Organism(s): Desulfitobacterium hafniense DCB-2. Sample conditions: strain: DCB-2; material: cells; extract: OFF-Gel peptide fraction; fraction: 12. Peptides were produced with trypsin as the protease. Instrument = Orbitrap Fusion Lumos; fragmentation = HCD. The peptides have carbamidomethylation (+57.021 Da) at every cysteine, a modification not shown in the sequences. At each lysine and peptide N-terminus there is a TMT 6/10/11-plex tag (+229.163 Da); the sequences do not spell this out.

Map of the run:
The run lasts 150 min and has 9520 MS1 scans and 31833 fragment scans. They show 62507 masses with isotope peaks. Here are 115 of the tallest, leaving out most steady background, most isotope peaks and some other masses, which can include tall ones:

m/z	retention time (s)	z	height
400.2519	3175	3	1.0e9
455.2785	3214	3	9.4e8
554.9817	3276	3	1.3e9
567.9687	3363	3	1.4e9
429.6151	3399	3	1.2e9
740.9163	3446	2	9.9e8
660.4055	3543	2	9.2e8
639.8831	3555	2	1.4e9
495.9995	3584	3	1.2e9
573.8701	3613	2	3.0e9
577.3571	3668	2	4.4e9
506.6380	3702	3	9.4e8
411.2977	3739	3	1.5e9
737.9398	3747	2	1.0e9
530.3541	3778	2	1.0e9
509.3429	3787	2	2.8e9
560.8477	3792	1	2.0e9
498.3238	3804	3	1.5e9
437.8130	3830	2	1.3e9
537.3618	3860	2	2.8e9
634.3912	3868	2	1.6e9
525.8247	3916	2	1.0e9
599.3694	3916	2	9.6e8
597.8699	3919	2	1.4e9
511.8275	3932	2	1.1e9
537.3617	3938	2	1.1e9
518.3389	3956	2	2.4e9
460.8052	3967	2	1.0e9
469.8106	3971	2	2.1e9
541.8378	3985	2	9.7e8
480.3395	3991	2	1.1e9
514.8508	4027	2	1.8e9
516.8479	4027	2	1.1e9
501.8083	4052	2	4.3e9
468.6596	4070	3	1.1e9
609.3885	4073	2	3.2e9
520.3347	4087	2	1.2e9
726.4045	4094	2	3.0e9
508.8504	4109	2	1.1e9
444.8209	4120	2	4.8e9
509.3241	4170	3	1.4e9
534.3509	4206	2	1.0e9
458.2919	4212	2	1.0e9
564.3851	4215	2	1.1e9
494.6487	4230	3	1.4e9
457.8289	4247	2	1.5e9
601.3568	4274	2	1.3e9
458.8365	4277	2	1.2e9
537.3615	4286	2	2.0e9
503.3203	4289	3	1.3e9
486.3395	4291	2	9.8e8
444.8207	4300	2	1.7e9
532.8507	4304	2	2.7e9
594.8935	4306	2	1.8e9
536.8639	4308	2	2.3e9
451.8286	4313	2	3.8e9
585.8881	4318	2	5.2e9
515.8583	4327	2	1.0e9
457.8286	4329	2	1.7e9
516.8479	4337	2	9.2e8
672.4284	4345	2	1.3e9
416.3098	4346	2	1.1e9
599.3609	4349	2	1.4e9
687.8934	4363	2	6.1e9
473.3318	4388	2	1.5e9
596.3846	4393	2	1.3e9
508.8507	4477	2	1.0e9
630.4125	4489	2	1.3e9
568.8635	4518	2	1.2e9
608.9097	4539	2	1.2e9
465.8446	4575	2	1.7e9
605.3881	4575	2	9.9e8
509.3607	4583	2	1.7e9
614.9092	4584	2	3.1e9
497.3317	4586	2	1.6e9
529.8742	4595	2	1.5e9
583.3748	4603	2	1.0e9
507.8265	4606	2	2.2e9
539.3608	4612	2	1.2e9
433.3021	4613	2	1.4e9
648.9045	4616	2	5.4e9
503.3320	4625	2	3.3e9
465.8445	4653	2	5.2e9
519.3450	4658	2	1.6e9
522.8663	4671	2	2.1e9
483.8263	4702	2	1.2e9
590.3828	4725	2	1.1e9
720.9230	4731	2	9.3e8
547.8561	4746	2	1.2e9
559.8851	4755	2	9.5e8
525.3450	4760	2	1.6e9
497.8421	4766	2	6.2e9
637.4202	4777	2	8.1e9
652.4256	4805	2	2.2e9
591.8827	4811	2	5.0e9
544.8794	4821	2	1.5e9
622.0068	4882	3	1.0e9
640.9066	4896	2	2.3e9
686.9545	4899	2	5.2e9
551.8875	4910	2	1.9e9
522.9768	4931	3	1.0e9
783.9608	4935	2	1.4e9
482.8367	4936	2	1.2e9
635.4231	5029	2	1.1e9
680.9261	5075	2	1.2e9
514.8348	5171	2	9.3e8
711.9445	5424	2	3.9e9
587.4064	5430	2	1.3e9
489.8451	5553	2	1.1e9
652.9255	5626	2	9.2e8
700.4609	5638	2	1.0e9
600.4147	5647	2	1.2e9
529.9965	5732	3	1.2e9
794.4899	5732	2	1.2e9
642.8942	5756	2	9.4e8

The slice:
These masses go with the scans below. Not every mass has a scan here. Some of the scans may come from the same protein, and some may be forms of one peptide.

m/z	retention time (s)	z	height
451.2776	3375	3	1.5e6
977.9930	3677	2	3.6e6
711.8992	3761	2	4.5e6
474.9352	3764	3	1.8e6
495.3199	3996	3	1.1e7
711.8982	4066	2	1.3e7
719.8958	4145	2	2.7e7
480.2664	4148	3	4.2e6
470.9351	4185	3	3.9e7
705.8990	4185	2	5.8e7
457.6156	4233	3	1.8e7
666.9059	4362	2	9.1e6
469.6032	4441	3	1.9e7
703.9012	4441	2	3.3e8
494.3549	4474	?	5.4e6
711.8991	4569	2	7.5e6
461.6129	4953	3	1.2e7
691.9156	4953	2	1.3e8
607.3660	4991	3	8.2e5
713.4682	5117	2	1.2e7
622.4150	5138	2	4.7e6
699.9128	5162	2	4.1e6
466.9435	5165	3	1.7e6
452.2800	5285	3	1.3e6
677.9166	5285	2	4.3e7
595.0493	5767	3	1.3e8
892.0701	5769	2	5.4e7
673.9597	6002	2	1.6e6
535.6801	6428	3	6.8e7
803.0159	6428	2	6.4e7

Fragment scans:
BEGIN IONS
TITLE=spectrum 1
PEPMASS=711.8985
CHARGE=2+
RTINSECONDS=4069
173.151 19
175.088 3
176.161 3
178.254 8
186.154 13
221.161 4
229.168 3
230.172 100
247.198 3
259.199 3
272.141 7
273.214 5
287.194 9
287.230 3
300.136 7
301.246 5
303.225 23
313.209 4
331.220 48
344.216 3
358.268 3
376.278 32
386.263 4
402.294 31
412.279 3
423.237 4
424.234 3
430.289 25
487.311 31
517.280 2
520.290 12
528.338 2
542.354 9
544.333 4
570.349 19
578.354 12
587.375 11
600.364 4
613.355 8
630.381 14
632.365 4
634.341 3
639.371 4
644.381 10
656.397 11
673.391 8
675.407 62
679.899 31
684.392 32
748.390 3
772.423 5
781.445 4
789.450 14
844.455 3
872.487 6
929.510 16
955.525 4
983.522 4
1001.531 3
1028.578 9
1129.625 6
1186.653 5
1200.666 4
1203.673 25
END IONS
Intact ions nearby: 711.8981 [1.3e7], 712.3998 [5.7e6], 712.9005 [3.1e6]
Candidate: TVGM(+15.99)NPW(+15.99)K
ID confidence: favoured
From: Malate dehydrogenase (Oxaloacetate-decarboxylating) (NADP(+)) (Dhaf_3085, B8G047), if the peptide is right
Annotation: whole tag at 230.17 | y3 at 675.41 | b1 at 331.22 | y1 at 376.28 | b5-CH4SO at 684.39 | b3 at 487.31 | a2 at 402.29 | precursor-CH4SO++ at 679.90 | b2 at 430.29 | a1 at 303.23 | b4-CH4SO at 570.35 | y6-CH4SO at 929.51 | y4 at 789.45 | y2 at 578.35 | y7-CH4SO at 1028.58 | y5-CH4SO at 872.49 | y4-NH3 at 772.42 | b6-CH4SO at 781.45 | b7-CH4SO at 983.52 | y1-H2O at 358.27 | b4 at 634.34 | b5 at 748.39 | b2-H2O at 412.28

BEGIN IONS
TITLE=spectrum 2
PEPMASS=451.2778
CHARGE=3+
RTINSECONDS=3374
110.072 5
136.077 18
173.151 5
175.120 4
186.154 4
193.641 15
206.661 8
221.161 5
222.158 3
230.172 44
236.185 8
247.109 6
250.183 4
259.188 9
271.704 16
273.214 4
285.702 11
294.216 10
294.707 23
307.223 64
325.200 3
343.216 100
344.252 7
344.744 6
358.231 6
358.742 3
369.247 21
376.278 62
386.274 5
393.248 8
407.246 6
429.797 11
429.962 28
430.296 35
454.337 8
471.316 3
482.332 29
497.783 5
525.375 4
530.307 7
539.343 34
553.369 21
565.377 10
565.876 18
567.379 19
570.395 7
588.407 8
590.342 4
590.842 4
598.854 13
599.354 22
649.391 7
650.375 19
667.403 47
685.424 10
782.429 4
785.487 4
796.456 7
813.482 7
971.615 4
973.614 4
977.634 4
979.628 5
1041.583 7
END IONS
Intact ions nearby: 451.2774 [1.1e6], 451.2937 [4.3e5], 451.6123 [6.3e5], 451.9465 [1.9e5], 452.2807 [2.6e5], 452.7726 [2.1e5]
Candidate: RLAN(+0.98)QYK
ID confidence: secure
From: Malate dehydrogenase (Oxaloacetate-decarboxylating) (NADP(+)) (Dhaf_3085, B8G047)
Annotation: b4++ at 343.22 | y1 at 376.28 | y3 at 667.40 | whole tag at 230.17 | y2 at 539.34 | b2-NH3 at 482.33 | b3-NH3 at 553.37 | y3-NH3 at 650.38 | imm. Y at 136.08 | b1++ at 193.64 | b3++ at 285.70 | b4 at 685.42 | b5-NH3 at 796.46 | b3 at 570.40 | y3-H2O at 649.39 | b5 at 813.48 | b5++ at 407.25 | b1 at 386.27 | y4 at 782.43 | b2++ at 250.18 | a5 at 785.49

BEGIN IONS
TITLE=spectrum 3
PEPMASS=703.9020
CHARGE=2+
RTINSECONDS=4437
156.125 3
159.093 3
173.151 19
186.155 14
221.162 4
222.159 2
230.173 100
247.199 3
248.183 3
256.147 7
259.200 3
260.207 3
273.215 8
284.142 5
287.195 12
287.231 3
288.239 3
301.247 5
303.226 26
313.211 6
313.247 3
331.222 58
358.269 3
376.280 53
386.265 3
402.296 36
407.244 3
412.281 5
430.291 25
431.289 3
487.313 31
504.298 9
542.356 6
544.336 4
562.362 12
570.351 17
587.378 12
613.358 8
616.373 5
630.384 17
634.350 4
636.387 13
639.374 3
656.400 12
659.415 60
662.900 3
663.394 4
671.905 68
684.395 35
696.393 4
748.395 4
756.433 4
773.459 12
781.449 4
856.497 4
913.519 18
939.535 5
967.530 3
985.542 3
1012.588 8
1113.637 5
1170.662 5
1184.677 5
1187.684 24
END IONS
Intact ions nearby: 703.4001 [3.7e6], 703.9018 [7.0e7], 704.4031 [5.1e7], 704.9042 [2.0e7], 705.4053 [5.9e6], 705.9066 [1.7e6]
Candidate: TVGM(+15.99)NPWK
ID confidence: secure
From: Malate dehydrogenase (Oxaloacetate-decarboxylating) (NADP(+)) (Dhaf_3085, B8G047)
Annotation: whole tag at 230.17 | precursor-CH4SO++ at 671.91 | y3 at 659.42 | b1 at 331.22 | y1 at 376.28 | a2 at 402.30 | b5-CH4SO at 684.40 | b3 at 487.31 | a1 at 303.23 | b2 at 430.29 | y6-CH4SO at 913.52 | b4-CH4SO at 570.35 | y2 at 562.36 | y4 at 773.46 | y7-CH4SO at 1012.59 | b2-H2O at 412.28 | y5-CH4SO at 856.50 | b5 at 748.40 | y4-NH3 at 756.43 | b6-CH4SO at 781.45 | b4 at 634.35 | y1-H2O at 358.27 | b7-CH4SO at 967.53 | imm. W at 159.09

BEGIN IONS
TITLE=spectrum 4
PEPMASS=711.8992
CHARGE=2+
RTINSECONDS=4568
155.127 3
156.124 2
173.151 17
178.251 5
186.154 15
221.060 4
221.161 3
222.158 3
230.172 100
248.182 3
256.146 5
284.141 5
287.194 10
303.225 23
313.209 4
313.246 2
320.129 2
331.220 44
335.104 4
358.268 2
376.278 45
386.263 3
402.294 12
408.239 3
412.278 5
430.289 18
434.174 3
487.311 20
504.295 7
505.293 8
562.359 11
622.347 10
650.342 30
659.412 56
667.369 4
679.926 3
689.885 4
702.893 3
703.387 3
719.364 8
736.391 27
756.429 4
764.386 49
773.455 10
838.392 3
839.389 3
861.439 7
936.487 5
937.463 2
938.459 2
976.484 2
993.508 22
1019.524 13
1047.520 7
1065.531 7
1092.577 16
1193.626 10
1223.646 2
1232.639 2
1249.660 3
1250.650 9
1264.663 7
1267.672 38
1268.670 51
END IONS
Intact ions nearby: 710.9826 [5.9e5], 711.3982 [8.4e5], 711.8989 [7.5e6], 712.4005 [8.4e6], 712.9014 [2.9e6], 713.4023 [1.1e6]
Compared with scan 3, the neutral mass is about 15.99 Da heavier. Recurring here: that scan's b1, b2, b3, y1, y2, y3 and y4. Moved by the same mass: scan 3's b4 to 650.34, b5 to 764.39.
Candidate: TVGM(+31.99)NPWK
ID confidence: probable
From: Malate dehydrogenase (Oxaloacetate-decarboxylating) (NADP(+)) (Dhaf_3085, B8G047)
Annotation: whole tag at 230.17 | y3 at 659.41 | b5 at 764.39 | y1 at 376.28 | b1 at 331.22 | b4 at 650.34 | a5 at 736.39 | a1 at 303.23 | y6 at 993.51 | b3 at 487.31 | b2 at 430.29 | y7 at 1092.58 | a7 at 1019.52 | a2 at 402.29 | y2 at 562.36 | a4 at 622.35 | y4 at 773.46 | b6 at 861.44 | b7 at 1047.52 | int. PW at 284.14 | int. PW-CO at 256.15 | y5 at 936.49 | b2-H2O at 412.28 | y4-NH3 at 756.43 | int. GM(+31.99) at 221.06 | int. GM(+31.99)N at 335.10 | int. VGM(+31.99)N at 434.17 | precursor-NH3++ at 703.39 | precursor-H2O++ at 702.89 | int. VGM(+31.99) at 320.13 | y1-H2O at 358.27 | y6-NH3 at 976.48

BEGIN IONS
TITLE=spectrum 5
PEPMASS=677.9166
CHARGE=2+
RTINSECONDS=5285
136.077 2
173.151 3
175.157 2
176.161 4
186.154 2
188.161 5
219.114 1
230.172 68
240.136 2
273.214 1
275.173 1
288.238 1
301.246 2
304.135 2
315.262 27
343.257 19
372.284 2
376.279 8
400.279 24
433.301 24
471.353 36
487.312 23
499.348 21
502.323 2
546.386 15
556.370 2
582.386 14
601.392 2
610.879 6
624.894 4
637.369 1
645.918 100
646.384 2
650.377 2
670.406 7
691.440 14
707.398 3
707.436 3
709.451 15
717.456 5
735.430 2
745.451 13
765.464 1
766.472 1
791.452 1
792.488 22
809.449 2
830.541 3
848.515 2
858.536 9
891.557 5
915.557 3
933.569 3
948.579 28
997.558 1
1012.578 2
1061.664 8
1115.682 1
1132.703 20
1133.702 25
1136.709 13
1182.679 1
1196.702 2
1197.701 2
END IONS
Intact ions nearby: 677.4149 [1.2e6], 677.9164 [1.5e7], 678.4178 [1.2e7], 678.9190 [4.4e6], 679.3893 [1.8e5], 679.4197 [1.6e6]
Candidate: IGVM(+15.99)YLGK
ID confidence: secure
From: Oligopeptide/dipeptide ABC transporter, ATPase subunit (Dhaf_3017, B8FZX9)
Annotation: precursor-CH4SO++ at 645.92 | whole tag at 230.17 | a3 at 471.35 | y7-CH4SO at 948.58 | a1 at 315.26 | b2 at 400.28 | y2 at 433.30 | y5-CH4SO at 792.49 | b3 at 499.35 | b1 at 343.26 | y3 at 546.39 | y4 at 709.45 | y4-H2O at 691.44 | b4-CH4SO at 582.39 | b5-CH4SO at 745.45 | b6-CH4SO at 858.54 | y1 at 376.28 | y6-CH4SO at 891.56 | b7-CH4SO at 915.56 | b4 at 646.38 | b5 at 809.45 | imm. Y at 136.08 | y7 at 1012.58 | a2 at 372.28 | int. GVM(+15.99) at 304.14

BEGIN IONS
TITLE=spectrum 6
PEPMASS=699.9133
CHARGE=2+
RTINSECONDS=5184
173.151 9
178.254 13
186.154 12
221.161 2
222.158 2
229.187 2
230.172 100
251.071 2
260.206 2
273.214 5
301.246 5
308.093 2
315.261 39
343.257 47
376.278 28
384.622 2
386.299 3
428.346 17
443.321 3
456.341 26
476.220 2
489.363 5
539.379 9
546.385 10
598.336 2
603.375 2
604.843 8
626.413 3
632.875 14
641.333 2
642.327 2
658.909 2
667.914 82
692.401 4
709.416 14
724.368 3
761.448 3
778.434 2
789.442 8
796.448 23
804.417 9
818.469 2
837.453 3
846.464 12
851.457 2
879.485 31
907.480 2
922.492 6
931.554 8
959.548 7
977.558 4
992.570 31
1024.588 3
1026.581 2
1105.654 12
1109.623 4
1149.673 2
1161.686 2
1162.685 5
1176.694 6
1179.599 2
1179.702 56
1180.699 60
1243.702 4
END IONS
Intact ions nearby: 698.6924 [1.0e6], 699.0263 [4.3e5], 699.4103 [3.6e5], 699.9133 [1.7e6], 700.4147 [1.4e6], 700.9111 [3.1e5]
Candidate: LLM(+15.99)SM(+31.99)GLK
ID confidence: probable
From: Malate dehydrogenase (Oxaloacetate-decarboxylating) (NADP(+)) (Dhaf_3085, B8G047)
Annotation: whole tag at 230.17 | precursor-CH4SO++ at 667.91 | b1 at 343.26 | a1 at 315.26 | y6-CH4SO at 879.49 | y7-CH4SO at 992.57 | y1 at 376.28 | b2 at 456.34 | y5 at 796.45 | a2 at 428.35 | y4 at 709.42 | b6-CH4SO at 846.46 | y3 at 546.39 | b3-CH4SO at 539.38 | b5-CH4SO at 789.44 | b7-CH4SO at 959.55 | y2 at 489.36 | b4-CH4SO at 626.41 | y5-H2O at 778.43 | b3 at 603.38 | int. SM(+31.99)G at 308.09

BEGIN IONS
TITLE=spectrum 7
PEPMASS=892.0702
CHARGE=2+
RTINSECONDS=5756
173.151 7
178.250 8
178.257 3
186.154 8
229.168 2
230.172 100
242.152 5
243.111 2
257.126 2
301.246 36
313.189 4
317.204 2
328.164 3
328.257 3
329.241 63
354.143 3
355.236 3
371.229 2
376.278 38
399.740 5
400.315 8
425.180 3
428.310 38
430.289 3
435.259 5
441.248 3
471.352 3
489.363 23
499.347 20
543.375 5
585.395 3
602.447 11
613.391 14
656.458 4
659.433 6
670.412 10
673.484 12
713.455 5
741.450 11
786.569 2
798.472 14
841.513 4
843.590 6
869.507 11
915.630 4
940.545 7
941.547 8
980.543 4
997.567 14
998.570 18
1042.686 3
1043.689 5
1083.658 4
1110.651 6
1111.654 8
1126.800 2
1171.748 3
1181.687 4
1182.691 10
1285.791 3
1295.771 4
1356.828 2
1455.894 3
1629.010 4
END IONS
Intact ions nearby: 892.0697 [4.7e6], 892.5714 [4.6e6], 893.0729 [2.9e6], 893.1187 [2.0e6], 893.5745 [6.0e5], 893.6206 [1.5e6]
Candidate: VVANGAGAAGIAIIK
ID confidence: secure
From: Malate dehydrogenase (Oxaloacetate-decarboxylating) (NADP(+)) (Dhaf_3085, B8G047)
Annotation: whole tag at 230.17 | b1 at 329.24 | b2 at 428.31 | y1 at 376.28 | a1 at 301.25 | y2 at 489.36 | b3 at 499.35 | b10 at 997.57 | b4 at 613.39 | b7 at 798.47 | y4 at 673.48 | b6 at 741.45 | b8 at 869.51 | y3 at 602.45 | b5 at 670.41 | b11 M+1 at 1111.65 | a2 at 400.32 | b9 at 940.55 | b11 at 1110.65 | y6 at 843.59 | int. AGI at 242.15 | a6 at 713.46 | a8 at 841.51 | b12 at 1181.69 | y4-NH3 at 656.46 | b10-NH3 at 980.54 | int. AAGI at 313.19 | a4 at 585.40 | y9 at 1042.69 | a3 at 471.35 | int. GIAI at 355.24 | y5 at 786.57 | int. GAGA at 257.13 | int. ANG at 243.11

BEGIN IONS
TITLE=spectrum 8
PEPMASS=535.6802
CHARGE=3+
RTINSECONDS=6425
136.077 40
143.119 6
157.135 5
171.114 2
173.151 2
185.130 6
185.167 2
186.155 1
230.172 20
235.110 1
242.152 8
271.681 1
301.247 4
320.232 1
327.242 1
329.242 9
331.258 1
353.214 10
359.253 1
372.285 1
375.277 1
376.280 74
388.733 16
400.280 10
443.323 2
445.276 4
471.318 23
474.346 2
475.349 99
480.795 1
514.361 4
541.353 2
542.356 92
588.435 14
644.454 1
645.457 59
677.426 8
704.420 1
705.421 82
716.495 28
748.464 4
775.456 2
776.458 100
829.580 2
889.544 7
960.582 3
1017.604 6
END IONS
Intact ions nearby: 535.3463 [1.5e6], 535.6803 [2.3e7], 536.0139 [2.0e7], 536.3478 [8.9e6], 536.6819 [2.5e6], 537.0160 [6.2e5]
Candidate: VAAAYAIAGIVK
ID confidence: secure
From: Malate dehydrogenase (Oxaloacetate-decarboxylating) (NADP(+)) (Dhaf_3085, B8G047)
Annotation: b6 at 776.46 | y2 at 475.35 | b4 at 542.36 | b5 at 705.42 | y1 at 376.28 | y4 at 645.46 | imm. Y at 136.08 | y5 at 716.50 | b3 at 471.32 | whole tag at 230.17 | y3 at 588.44 | b2 at 400.28 | b1 at 329.24 | a5 at 677.43 | int. IAG at 242.15 | b7 at 889.54 | int. GI-CO at 143.12 | b9 at 1017.60 | int. AI at 185.13 | int. AI-CO at 157.14 | a6 at 748.46 | a1 at 301.25 | a4 at 514.36 | b8 at 960.58 | y6 at 829.58 | a3 at 443.32 | int. GI at 171.11 | y1-NH3 at 359.25 | int. AY at 235.11 | a2 at 372.29

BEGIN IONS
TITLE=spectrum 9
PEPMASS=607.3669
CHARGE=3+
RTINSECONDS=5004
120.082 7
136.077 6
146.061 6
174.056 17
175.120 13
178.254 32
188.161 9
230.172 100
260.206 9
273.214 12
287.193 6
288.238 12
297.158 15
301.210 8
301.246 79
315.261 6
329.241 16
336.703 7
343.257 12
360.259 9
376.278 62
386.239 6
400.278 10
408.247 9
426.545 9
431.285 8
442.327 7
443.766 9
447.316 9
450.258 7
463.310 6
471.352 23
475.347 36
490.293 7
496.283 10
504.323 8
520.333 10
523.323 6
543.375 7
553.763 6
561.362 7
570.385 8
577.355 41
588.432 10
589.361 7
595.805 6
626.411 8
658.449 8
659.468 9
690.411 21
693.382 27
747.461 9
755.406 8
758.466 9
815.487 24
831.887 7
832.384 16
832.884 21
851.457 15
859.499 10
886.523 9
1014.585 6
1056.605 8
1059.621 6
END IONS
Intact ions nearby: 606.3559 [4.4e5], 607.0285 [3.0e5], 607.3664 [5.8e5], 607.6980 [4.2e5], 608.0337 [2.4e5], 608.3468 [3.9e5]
Candidate: IVTSGAGAAGM(+15.99)AIVK
ID confidence: secure
From: a variant or close relative of Malate dehydrogenase (Oxaloacetate-decarboxylating) (NADP(+)) (Dhaf_3085, B8G047)
Annotation: whole tag at 230.17 | y1 at 376.28 | y2 at 475.35 | b7 at 815.49 | b1 at 343.26 | y3 at 588.43 | b8 at 886.52 | y4 at 659.47 | b6 at 758.47 | b2 at 442.33 | b3 at 543.38 | b10 at 1014.59 | a1 at 315.26

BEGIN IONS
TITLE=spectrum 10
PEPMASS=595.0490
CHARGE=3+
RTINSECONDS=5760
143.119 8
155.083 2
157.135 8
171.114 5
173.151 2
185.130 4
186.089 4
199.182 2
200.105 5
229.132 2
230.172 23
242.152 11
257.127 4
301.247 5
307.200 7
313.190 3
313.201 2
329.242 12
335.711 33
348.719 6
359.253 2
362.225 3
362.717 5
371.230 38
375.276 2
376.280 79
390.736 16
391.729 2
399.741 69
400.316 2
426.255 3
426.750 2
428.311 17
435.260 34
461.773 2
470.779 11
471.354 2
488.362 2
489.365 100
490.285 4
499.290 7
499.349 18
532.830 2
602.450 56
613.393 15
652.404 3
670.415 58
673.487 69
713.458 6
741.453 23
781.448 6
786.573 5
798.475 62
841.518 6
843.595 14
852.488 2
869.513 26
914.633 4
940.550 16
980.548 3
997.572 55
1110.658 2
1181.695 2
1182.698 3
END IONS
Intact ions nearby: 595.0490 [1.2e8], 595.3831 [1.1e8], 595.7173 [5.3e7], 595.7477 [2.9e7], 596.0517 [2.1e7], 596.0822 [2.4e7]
The same neutral mass as scan 7, in a different charge state and at about the same time. The peaks in common include that scan's b11, b12, y1, y2, y3, y4, y5 and y6.
Candidate: VVANGAGAAGIAIIK
ID confidence: secure
From: Malate dehydrogenase (Oxaloacetate-decarboxylating) (NADP(+)) (Dhaf_3085, B8G047)
Annotation: y2 at 489.37 | y1 at 376.28 | y4 at 673.49 | b7 at 798.48 | b5 at 670.42 | y3 at 602.45 | b10 at 997.57 | b8 at 869.51 | whole tag at 230.17 | b6 at 741.45 | b3 at 499.35 | b2 at 428.31 | b9 at 940.55 | b4 at 613.39 | y6 at 843.60 | b1 at 329.24 | int. AGI at 242.15 | int. VA-CO at 143.12 | int. IA-CO at 157.14 | b7-NH3 at 781.45 | a8 at 841.52 | a6 at 713.46 | y5 at 786.57 | a1 at 301.25 | int. AGA at 200.11 | int. VA at 171.11 | int. AN at 186.09 | int. IA at 185.13 | int. GAGA at 257.13 | y7 at 914.63 | b10-NH3 at 980.55 | int. AAGI at 313.19 | b5-H2O at 652.40 | b12 M+1 at 1182.70 | b11 at 1110.66 | b12 at 1181.70 | a2 at 400.32 | b8-NH3 at 852.49 | a3 at 471.35 | y1-NH3 at 359.25

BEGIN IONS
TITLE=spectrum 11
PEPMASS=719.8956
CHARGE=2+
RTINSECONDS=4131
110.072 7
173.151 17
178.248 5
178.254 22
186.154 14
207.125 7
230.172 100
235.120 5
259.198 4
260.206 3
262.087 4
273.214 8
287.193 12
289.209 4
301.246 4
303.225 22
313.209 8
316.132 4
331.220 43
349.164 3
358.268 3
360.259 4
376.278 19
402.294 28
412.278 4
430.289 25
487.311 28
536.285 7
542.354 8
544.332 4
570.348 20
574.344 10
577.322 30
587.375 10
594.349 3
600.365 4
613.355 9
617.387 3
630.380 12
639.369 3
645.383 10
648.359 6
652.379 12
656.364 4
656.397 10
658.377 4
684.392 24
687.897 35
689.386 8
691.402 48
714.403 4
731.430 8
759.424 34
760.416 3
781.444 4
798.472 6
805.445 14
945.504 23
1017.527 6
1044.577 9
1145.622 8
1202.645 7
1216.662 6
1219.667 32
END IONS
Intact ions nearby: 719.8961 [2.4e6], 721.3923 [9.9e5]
Compared with scan 4, this peptide measures about 15.99 Da heavier. Shared peaks include that scan's b1, b2, b3 and y1.
Candidate: TVGM(+15.99)NPW(+31.99)K
ID confidence: probable
From: Malate dehydrogenase (Oxaloacetate-decarboxylating) (NADP(+)) (Dhaf_3085, B8G047)
Annotation: whole tag at 230.17 | y3 at 691.40 | b1 at 331.22 | precursor-CH4SO++ at 687.90 | y2-NH3 at 577.32 | a2 at 402.29 | b3 at 487.31 | b2 at 430.29 | b5-CH4SO at 684.39 | y6-CH4SO at 945.50 | a1 at 303.23 | b4-CH4SO at 570.35 | y1 at 376.28 | y4 at 805.45 | y7-CH4SO at 1044.58 | b6-CH4SO at 781.44 | b2-H2O at 412.28 | y2 at 594.35 | y1-H2O at 358.27

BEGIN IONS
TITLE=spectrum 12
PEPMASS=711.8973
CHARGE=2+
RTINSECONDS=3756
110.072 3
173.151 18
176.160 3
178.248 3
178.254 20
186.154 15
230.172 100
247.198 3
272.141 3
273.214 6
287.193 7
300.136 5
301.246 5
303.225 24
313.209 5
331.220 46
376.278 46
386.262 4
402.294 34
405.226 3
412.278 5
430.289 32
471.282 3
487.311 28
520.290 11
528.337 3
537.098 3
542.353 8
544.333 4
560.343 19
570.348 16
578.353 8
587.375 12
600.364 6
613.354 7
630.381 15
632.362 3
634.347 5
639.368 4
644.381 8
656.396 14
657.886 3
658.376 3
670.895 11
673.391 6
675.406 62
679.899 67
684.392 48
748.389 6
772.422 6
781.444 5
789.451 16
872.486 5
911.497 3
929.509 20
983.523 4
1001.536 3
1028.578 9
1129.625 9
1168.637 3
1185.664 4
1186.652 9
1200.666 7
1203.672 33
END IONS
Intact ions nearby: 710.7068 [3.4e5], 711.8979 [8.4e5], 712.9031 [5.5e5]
Relative to scan 3, this peptide measures about 15.99 Da heavier. The peaks in common include scan 3's b1, b2, b3, b4, b5 and y1. Moved by the same mass: scan 3's y2 to 578.35, y3 to 675.41, y4 to 789.45.
Candidate: TVGM(+15.99)NPW(+15.99)K
ID confidence: probable
From: Malate dehydrogenase (Oxaloacetate-decarboxylating) (NADP(+)) (Dhaf_3085, B8G047)
Annotation: whole tag at 230.17 | precursor-CH4SO++ at 679.90 | y3 at 675.41 | b5-CH4SO at 684.39 | y1 at 376.28 | b1 at 331.22 | a2 at 402.29 | b2 at 430.29 | b3 at 487.31 | a1 at 303.23 | y6-CH4SO at 929.51 | y2-H2O at 560.34 | y4 at 789.45 | b4-CH4SO at 570.35 | y7-CH4SO at 1028.58 | y2 at 578.35 | y4-NH3 at 772.42 | b5 at 748.39 | b6-CH4SO at 781.44 | y5-CH4SO at 872.49 | b2-H2O at 412.28 | b4 at 634.35 | b7-CH4SO at 983.52 | y3-NH3 at 658.38

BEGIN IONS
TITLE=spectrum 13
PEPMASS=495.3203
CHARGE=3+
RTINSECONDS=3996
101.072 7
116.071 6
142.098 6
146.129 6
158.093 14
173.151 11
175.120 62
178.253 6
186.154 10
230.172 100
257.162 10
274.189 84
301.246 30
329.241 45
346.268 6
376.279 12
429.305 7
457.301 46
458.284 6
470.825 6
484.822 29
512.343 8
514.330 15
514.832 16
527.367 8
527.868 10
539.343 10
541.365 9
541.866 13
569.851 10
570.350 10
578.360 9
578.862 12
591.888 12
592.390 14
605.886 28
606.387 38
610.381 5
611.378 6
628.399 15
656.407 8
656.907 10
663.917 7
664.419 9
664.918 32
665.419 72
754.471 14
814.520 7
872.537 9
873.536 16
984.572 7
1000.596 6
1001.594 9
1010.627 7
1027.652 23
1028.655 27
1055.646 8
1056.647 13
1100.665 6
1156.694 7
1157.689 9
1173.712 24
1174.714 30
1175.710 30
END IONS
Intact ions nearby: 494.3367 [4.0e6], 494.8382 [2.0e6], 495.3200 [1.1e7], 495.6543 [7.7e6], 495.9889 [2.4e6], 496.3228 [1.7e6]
Candidate: VQPGKLEVR
ID confidence: secure
From: Malate dehydrogenase (Oxaloacetate-decarboxylating) (NADP(+)) (Dhaf_3085, B8G047)
Annotation: whole tag at 230.17 | y2 at 274.19 | y1 at 175.12 | b2 at 457.30 | b1 at 329.24 | b7++ M+1 at 606.39 | a1 at 301.25 | b5++ at 484.82 | b7++ at 605.89 | y7 M+1 at 1028.66 | y7 at 1027.65 | y7++ M+1 at 514.83 | y7++ at 514.33 | int. PGKLE at 754.47 | y1-NH3 at 158.09 | b6++ M+1 at 541.87 | y8++ M+1 at 578.86 | y8-NH3++ M+1 at 570.35 | y8-NH3++ at 569.85 | y2-NH3 at 257.16 | b6++ at 541.37 | y8++ at 578.36 | int. PGK at 512.34 | imm. Q at 101.07 | y7-NH3 at 1010.63 | a2 at 429.31 | b4 at 611.38

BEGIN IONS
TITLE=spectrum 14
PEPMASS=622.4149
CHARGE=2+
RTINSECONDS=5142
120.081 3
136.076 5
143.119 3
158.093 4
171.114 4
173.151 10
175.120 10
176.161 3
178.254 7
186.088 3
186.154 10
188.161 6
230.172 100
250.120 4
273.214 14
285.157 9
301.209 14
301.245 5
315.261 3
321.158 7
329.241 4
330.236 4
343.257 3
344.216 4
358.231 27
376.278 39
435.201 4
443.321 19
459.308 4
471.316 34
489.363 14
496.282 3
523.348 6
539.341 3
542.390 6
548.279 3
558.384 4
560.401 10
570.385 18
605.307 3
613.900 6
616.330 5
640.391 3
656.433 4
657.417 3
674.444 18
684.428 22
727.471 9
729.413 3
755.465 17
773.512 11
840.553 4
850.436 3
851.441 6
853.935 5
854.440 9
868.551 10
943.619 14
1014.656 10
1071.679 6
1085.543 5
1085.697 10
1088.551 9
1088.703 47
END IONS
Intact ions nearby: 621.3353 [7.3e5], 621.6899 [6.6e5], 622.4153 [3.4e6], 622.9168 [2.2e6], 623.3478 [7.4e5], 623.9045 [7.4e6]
Candidate: AGLVNALK
ID confidence: secure
From: Malate dehydrogenase (Oxaloacetate-decarboxylating) (NADP(+)) (Dhaf_3085, B8G047)
Annotation: whole tag at 230.17 | y1 at 376.28 | b3 at 471.32 | b2 at 358.23 | b5 at 684.43 | a3 at 443.32 | y4 at 674.44 | b4 at 570.39 | b6 at 755.47 | b1 at 301.21 | a1 at 273.21 | y2 at 489.36 | y7 at 943.62 | y5 at 773.51 | y3 at 560.40 | b7 at 868.55 | int. VNA at 285.16 | a6 at 727.47 | precursor-NH3++ at 613.90 | y3-H2O at 542.39 | a2 at 330.24 | int. NA-CO at 158.09 | y4-H2O at 656.43 | a7 at 840.55 | int. GL at 171.11 | y4-NH3 at 657.42 | int. GL-CO at 143.12 | int. NA at 186.09

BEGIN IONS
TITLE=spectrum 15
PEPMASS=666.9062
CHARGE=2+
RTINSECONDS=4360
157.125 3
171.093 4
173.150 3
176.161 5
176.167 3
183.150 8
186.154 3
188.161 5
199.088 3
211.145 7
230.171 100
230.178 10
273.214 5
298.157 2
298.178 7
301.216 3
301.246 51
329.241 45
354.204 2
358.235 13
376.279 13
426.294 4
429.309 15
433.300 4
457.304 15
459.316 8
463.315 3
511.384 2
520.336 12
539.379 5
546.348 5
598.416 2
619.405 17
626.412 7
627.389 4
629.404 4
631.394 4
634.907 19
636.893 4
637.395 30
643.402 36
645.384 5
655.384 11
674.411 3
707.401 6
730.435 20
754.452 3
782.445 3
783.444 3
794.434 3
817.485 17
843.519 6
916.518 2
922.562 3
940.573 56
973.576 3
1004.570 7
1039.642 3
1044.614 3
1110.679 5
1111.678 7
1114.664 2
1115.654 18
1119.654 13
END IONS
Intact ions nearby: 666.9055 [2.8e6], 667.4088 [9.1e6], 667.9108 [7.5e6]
Candidate: VPLSPSM(+15.99)K
ID confidence: secure
From: Addiction module antitoxin, RelB/DinJ family (Dhaf_0577, B8FUZ7)
Annotation: whole tag at 230.17 | y7-CH4SO at 940.57 | a1 at 301.25 | b1 at 329.24 | y4-CH4SO at 643.40 | y5-CH4SO at 730.44 | precursor-CH4SO++ at 634.91 | y1 at 376.28 | y2-CH4SO at 459.32 | y7 at 1004.57 | b4 at 626.41 | int. PLS at 298.18 | y6-CH4SO at 843.52 | y4 at 707.40 | b3 at 539.38 | y3-CH4SO at 546.35 | b2 at 426.29 | y5 at 794.43 | a3 at 511.38 | a4 at 598.42 | y4++ at 354.20

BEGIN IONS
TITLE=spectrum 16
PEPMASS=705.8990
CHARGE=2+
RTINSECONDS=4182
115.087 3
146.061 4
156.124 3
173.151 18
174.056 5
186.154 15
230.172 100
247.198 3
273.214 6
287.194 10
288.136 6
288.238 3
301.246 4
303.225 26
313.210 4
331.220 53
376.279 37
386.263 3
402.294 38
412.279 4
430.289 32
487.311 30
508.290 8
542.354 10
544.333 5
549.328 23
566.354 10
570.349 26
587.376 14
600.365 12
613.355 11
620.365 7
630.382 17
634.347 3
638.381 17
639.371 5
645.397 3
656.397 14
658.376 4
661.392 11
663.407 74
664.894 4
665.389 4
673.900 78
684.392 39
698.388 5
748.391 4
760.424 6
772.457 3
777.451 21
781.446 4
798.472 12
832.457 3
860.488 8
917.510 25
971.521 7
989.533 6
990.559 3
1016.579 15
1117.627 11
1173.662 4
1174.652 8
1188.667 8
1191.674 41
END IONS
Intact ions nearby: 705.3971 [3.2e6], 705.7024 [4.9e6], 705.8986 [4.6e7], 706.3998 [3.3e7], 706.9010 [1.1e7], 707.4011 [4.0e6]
Compared with scan 3, the neutral mass is about 3.99 Da heavier. The peaks in common include that scan's b1, b2, b3, b4, b5 and y1. Shifted by that mass: that scan's y2 to 566.35, y3 to 663.41, y4 to 777.45.
Candidate: TVGM(+15.99)NPW(+3.99)K
ID confidence: probable
From: Malate dehydrogenase (Oxaloacetate-decarboxylating) (NADP(+)) (Dhaf_3085, B8G047)
Annotation: whole tag at 230.17 | precursor-CH4SO++ at 673.90 | y3 at 663.41 | b1 at 331.22 | b5-CH4SO at 684.39 | a2 at 402.29 | y1 at 376.28 | b2 at 430.29 | b3 at 487.31 | a1 at 303.23 | b4-CH4SO at 570.35 | y6-CH4SO at 917.51 | y2-NH3 at 549.33 | y4 at 777.45 | y7-CH4SO at 1016.58 | y2 at 566.35 | y5-CH4SO at 860.49 | b7-CH4SO at 971.52 | y4-NH3 at 760.42 | b6-CH4SO at 781.45 | b5 at 748.39 | b2-H2O at 412.28 | y3-H2O at 645.40 | b4 at 634.35

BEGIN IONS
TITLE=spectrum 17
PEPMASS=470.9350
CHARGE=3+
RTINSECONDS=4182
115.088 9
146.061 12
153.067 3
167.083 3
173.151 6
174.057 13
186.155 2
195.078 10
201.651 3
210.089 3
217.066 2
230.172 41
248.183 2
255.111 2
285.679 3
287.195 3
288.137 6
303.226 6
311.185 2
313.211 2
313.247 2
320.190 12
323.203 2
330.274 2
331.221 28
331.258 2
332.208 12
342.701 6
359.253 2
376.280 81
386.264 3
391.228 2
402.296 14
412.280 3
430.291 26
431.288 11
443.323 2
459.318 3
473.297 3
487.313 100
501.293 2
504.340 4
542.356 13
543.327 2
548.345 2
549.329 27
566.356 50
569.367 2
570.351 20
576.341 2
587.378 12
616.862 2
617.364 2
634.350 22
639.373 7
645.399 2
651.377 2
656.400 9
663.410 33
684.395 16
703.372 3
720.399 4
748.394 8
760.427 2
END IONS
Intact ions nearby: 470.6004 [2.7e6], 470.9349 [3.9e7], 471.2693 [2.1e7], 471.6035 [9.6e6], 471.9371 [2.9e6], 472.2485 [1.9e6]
Same neutral mass as scan 16, in a different charge state and at about the same time. Shared peaks include that scan's b1, b2, b3, b4, b5, y1, y2 and y3.
Candidate: TVGM(+15.99)NPW(+3.99)K
ID confidence: probable
From: Malate dehydrogenase (Oxaloacetate-decarboxylating) (NADP(+)) (Dhaf_3085, B8G047)
Annotation: b3 at 487.31 | y1 at 376.28 | y2 at 566.36 | whole tag at 230.17 | y3 at 663.41 | b1 at 331.22 | y2-NH3 at 549.33 | b2 at 430.29 | b4 at 634.35 | b4-CH4SO at 570.35 | b5-CH4SO at 684.40 | a2 at 402.30 | y3++ at 332.21 | b5 at 748.39 | a1 at 303.23 | int. PW(+3.99) at 288.14 | a5 at 720.40 | b2-H2O at 412.28 | a3 at 459.32 | y2-H2O at 548.35 | y4-NH3 at 760.43 | y3-H2O at 645.40 | y1-NH3 at 359.25

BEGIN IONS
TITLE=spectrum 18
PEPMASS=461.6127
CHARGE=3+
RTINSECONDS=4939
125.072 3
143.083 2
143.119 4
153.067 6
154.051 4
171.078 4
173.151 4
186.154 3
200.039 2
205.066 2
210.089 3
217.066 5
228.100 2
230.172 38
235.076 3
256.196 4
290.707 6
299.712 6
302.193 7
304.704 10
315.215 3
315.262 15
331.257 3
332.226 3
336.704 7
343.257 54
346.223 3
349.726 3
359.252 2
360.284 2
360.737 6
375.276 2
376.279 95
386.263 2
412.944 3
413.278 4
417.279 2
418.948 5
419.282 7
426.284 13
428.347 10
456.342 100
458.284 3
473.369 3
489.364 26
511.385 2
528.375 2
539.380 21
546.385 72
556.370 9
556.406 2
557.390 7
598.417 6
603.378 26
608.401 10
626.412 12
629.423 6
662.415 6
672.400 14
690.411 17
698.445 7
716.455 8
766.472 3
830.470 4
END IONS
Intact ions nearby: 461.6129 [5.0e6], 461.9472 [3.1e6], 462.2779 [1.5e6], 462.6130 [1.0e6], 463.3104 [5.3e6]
Compared with scan 6, this peptide measures about 16.00 Da lighter. Shared peaks include scan 6's b1, b2, b3, y1, y2 and y3.
Candidate: LLM(+15.99)SM(+15.99)GLK
ID confidence: secure
From: Malate dehydrogenase (Oxaloacetate-decarboxylating) (NADP(+)) (Dhaf_3085, B8G047)
Annotation: b2 at 456.34 | y1 at 376.28 | y3 at 546.39 | b1 at 343.26 | whole tag at 230.17 | b3 at 603.38 | y2 at 489.36 | b3-CH4SO at 539.38 | b4 at 690.41 | a1 at 315.26 | b4-H2O at 672.40 | b4-CH4SO at 626.41 | a2 at 428.35 | y5-CH4SO at 716.46 | y4-CH4SO at 629.42 | a4 at 662.42 | int. M(+15.99)S-H2O at 217.07 | b6-CH4SO at 830.47 | int. M(+15.99)S at 235.08 | y1-NH3 at 359.25 | y3-H2O at 528.38 | int. M(+15.99)G at 205.07

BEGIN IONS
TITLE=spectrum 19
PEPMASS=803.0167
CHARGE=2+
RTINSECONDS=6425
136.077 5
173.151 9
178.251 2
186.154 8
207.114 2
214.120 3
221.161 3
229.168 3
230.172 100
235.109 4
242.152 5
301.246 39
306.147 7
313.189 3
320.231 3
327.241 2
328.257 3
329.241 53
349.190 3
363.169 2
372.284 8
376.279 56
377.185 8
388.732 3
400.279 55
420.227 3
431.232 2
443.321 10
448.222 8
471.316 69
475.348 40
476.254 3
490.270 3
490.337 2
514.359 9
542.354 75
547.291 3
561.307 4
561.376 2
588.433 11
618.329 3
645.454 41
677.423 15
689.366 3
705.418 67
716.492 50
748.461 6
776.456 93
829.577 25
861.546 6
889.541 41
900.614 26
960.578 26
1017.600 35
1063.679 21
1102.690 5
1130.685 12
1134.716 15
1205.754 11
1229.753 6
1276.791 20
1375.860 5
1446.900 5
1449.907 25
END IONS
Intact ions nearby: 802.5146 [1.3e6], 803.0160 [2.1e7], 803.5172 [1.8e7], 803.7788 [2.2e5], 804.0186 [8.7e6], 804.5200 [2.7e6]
Same neutral mass as scan 8, at another charge and at about the same time. Recurring here: scan 8's b8, b9, y1, y2, y3, y4, y5 and y6.
Candidate: VAAAYAIAGIVK
ID confidence: secure
From: Malate dehydrogenase (Oxaloacetate-decarboxylating) (NADP(+)) (Dhaf_3085, B8G047)
Annotation: whole tag at 230.17 | b6 at 776.46 | b4 at 542.35 | b3 at 471.32 | b5 at 705.42 | y1 at 376.28 | b2 at 400.28 | b1 at 329.24 | y5 at 716.49 | b7 at 889.54 | y4 at 645.45 | y2 at 475.35 | a1 at 301.25 | b9 at 1017.60 | b8 at 960.58 | y7 at 900.61 | y6 at 829.58 | y8 at 1063.68 | y11 at 1276.79 | a5 at 677.42 | y9 at 1134.72 | b10 at 1130.69 | y10 at 1205.75 | y3 at 588.43 | a3 at 443.32 | a4 at 514.36 | int. AAAY at 377.19 | a2 at 372.28 | int. AAY at 306.15 | b11 at 1229.75 | a6 at 748.46 | a7 at 861.55 | a10 at 1102.69 | int. IAG at 242.15 | imm. Y at 136.08 | int. AY at 235.11 | int. AIAG at 313.19 | int. AAA at 214.12 | int. AY-CO at 207.11

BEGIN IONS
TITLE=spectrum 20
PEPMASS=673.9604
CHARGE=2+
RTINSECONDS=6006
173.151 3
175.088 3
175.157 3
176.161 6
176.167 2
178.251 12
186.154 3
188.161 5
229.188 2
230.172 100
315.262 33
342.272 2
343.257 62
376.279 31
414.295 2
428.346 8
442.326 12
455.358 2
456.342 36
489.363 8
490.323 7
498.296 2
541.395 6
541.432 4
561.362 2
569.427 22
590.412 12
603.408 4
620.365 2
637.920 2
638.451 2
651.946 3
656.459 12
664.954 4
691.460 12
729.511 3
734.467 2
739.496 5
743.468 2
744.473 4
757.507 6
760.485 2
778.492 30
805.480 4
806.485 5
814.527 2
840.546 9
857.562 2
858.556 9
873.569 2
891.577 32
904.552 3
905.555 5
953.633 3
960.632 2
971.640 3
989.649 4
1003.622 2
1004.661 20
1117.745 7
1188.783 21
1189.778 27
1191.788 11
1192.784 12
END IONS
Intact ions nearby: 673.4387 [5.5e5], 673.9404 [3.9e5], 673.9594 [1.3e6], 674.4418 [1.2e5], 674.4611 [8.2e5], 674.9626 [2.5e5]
Candidate: LILSTTLK
ID confidence: secure
From: Uncharacterized protein (Dhaf_0276, B8G0S5)
Annotation: whole tag at 230.17 | b1 at 343.26 | b2 at 456.34 | a1 at 315.26 | y6 at 891.58 | y1 at 376.28 | y5 at 778.49 | b3 at 569.43 | y7 at 1004.66 | y3 at 590.41 | y4 at 691.46 | b4 at 656.46 | b6 at 858.56 | b6-H2O at 840.55 | a2 at 428.35 | y2 at 489.36 | b5 at 757.51 | b5-H2O at 739.50 | precursor-H2O++ at 664.95 | a3 at 541.43 | b7 at 971.64 | b7-H2O at 953.63 | a5 at 729.51 | b4-H2O at 638.45 | y6-H2O at 873.57 | y5-H2O at 760.49

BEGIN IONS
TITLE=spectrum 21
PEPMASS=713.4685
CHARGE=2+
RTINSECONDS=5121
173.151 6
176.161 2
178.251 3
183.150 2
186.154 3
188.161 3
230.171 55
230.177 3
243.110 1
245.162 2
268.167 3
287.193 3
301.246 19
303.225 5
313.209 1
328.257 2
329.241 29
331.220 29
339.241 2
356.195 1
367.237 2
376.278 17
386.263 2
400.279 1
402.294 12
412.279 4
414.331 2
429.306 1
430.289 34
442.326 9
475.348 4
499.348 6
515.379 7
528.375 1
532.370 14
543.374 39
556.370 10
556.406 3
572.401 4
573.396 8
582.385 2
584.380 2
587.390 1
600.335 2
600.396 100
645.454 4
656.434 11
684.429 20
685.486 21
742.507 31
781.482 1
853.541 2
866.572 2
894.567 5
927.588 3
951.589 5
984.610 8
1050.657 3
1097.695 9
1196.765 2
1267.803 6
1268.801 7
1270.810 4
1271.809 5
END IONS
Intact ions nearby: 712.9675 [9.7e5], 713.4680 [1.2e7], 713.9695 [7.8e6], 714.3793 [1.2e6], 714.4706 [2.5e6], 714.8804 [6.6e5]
Candidate: VAPAVAAAVAK
ID confidence: favoured
Could also be: VAPAVAAAAVK [outside chance]
From: Malate dehydrogenase (Oxaloacetate-decarboxylating) (NADP(+)) (Dhaf_3085, B8G047), if the peptide is right
Annotation (top candidate): y4-NH3 at 600.40 | whole tag at 230.17 | y2-NH3 at 430.29 | b1 at 329.24 | a1 at 301.25 | y1 at 376.28 | y10 at 1097.70 | int. PAV at 268.17 | b10 at 1050.66 | b2 at 400.28 | y2-H2O at 429.31 | y3-H2O at 528.38

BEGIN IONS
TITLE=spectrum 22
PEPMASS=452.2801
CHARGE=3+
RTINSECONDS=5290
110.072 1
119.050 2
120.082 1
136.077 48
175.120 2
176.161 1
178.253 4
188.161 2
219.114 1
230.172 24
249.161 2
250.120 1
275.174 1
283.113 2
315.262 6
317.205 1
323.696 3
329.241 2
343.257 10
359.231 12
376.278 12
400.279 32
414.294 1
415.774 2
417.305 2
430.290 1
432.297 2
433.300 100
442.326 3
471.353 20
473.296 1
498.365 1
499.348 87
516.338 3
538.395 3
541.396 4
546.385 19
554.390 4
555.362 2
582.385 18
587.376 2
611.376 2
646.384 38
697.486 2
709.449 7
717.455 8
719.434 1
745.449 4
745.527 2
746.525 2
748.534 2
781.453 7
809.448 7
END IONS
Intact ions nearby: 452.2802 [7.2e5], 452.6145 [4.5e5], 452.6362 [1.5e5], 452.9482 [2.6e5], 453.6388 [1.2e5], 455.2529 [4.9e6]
Same neutral mass as scan 5, in a different charge state and at about the same time. The peaks in common include that scan's b2, b3, b4, b5, y1, y2, y3 and y4.
Candidate: IGVM(+15.99)YLGK
ID confidence: secure
From: Oligopeptide/dipeptide ABC transporter, ATPase subunit (Dhaf_3017, B8FZX9)
Annotation: y2 at 433.30 | b3 at 499.35 | imm. Y at 136.08 | b4 at 646.38 | b2 at 400.28 | whole tag at 230.17 | a3 at 471.35 | y3 at 546.39 | b4-CH4SO at 582.39 | y1 at 376.28 | b1 at 343.26 | y4 at 709.45 | b5 at 809.45 | a5 at 781.45 | a1 at 315.26 | b5-CH4SO at 745.45

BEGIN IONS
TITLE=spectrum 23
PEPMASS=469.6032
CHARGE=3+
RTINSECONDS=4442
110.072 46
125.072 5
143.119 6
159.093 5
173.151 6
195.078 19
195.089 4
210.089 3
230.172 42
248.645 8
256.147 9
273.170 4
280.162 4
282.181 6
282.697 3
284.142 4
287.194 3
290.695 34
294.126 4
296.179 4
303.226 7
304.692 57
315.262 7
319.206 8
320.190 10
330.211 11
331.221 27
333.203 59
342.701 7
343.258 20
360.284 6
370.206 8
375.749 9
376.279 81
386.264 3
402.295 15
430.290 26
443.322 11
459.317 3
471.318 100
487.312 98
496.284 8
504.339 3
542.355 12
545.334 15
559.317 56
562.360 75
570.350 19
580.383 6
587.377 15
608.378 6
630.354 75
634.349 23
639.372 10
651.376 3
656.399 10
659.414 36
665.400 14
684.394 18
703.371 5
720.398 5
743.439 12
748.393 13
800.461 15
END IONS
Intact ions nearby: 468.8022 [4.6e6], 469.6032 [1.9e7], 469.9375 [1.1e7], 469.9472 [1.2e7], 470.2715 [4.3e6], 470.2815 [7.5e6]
The same neutral mass as scan 3, in a different charge state and at about the same time. Recurring here: scan 3's b1, b2, b3, b4, b5, y1, y2 and y3.
Candidate: TVGM(+15.99)NPWK
ID confidence: secure
From: Malate dehydrogenase (Oxaloacetate-decarboxylating) (NADP(+)) (Dhaf_3085, B8G047)
Annotation: b3 at 487.31 | y1 at 376.28 | y2 at 562.36 | whole tag at 230.17 | y3 at 659.41 | b1 at 331.22 | b2 at 430.29 | b4 at 634.35 | b4-CH4SO at 570.35 | b5-CH4SO at 684.39 | y2-NH3 at 545.33 | a2 at 402.30 | b5 at 748.39 | y3++ at 330.21 | a1 at 303.23 | a5 at 720.40 | imm. W at 159.09 | y2-NH3++ at 273.17 | a3 at 459.32

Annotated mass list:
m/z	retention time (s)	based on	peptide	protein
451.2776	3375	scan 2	RLAN(+0.98)QYK	Malate dehydrogenase (Oxaloacetate-decarboxylating) (NADP(+)) (B8G047)
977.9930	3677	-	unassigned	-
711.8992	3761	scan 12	TVGM(+15.99)NPW(+15.99)K	Malate dehydrogenase (Oxaloacetate-decarboxylating) (NADP(+)) (B8G047)
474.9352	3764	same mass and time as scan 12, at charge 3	TVGM(+15.99)NPW(+15.99)K	Malate dehydrogenase (Oxaloacetate-decarboxylating) (NADP(+)) (B8G047)
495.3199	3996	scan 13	VQPGKLEVR	Malate dehydrogenase (Oxaloacetate-decarboxylating) (NADP(+)) (B8G047)
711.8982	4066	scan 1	TVGM(+15.99)NPW(+15.99)K (uncertain)	Malate dehydrogenase (Oxaloacetate-decarboxylating) (NADP(+)) (B8G047), if the peptide is right
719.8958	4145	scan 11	TVGM(+15.99)NPW(+31.99)K	Malate dehydrogenase (Oxaloacetate-decarboxylating) (NADP(+)) (B8G047)
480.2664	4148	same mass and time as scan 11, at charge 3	TVGM(+15.99)NPW(+31.99)K	Malate dehydrogenase (Oxaloacetate-decarboxylating) (NADP(+)) (B8G047)
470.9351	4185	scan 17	TVGM(+15.99)NPW(+3.99)K	Malate dehydrogenase (Oxaloacetate-decarboxylating) (NADP(+)) (B8G047)
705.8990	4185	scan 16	TVGM(+15.99)NPW(+3.99)K	Malate dehydrogenase (Oxaloacetate-decarboxylating) (NADP(+)) (B8G047)
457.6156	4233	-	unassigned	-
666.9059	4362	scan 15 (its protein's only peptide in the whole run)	VPLSPSM(+15.99)K	Addiction module antitoxin, RelB/DinJ family (B8FUZ7) (rests on one peptide)
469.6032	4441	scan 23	TVGM(+15.99)NPWK	Malate dehydrogenase (Oxaloacetate-decarboxylating) (NADP(+)) (B8G047)
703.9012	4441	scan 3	TVGM(+15.99)NPWK	Malate dehydrogenase (Oxaloacetate-decarboxylating) (NADP(+)) (B8G047)
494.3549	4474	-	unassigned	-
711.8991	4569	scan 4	TVGM(+31.99)NPWK	Malate dehydrogenase (Oxaloacetate-decarboxylating) (NADP(+)) (B8G047)
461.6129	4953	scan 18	LLM(+15.99)SM(+15.99)GLK	Malate dehydrogenase (Oxaloacetate-decarboxylating) (NADP(+)) (B8G047)
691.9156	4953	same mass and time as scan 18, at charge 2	LLM(+15.99)SM(+15.99)GLK	Malate dehydrogenase (Oxaloacetate-decarboxylating) (NADP(+)) (B8G047)
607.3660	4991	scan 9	IVTSGAGAAGM(+15.99)AIVK	a variant or close relative of Malate dehydrogenase (Oxaloacetate-decarboxylating) (NADP(+)) (B8G047)
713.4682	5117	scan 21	VAPAVAAAVAK (uncertain)	Malate dehydrogenase (Oxaloacetate-decarboxylating) (NADP(+)) (B8G047), if the peptide is right
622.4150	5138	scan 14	AGLVNALK	Malate dehydrogenase (Oxaloacetate-decarboxylating) (NADP(+)) (B8G047)
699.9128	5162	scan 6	LLM(+15.99)SM(+31.99)GLK	Malate dehydrogenase (Oxaloacetate-decarboxylating) (NADP(+)) (B8G047)
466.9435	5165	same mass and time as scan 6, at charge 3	LLM(+15.99)SM(+31.99)GLK	Malate dehydrogenase (Oxaloacetate-decarboxylating) (NADP(+)) (B8G047)
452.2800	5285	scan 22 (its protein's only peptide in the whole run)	IGVM(+15.99)YLGK	Oligopeptide/dipeptide ABC transporter, ATPase subunit (B8FZX9) (rests on one peptide)
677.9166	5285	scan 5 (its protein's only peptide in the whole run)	IGVM(+15.99)YLGK	Oligopeptide/dipeptide ABC transporter, ATPase subunit (B8FZX9) (rests on one peptide)
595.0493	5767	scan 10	VVANGAGAAGIAIIK	Malate dehydrogenase (Oxaloacetate-decarboxylating) (NADP(+)) (B8G047)
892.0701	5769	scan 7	VVANGAGAAGIAIIK	Malate dehydrogenase (Oxaloacetate-decarboxylating) (NADP(+)) (B8G047)
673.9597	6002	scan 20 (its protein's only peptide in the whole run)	LILSTTLK	Uncharacterized protein (B8G0S5) (rests on one peptide)
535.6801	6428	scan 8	VAAAYAIAGIVK	Malate dehydrogenase (Oxaloacetate-decarboxylating) (NADP(+)) (B8G047)
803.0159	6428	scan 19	VAAAYAIAGIVK	Malate dehydrogenase (Oxaloacetate-decarboxylating) (NADP(+)) (B8G047)

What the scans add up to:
- Scans 2, 3, 4, 6, 7, 8, 9, 10, 11, 12, 13, 14, 16, 17, 18, 19 and 23: 8 peptides of Malate dehydrogenase (Oxaloacetate-decarboxylating) (NADP(+)) (Dhaf_3085, B8G047) or of its close relatives. Scans 1 and 21 may belong here too.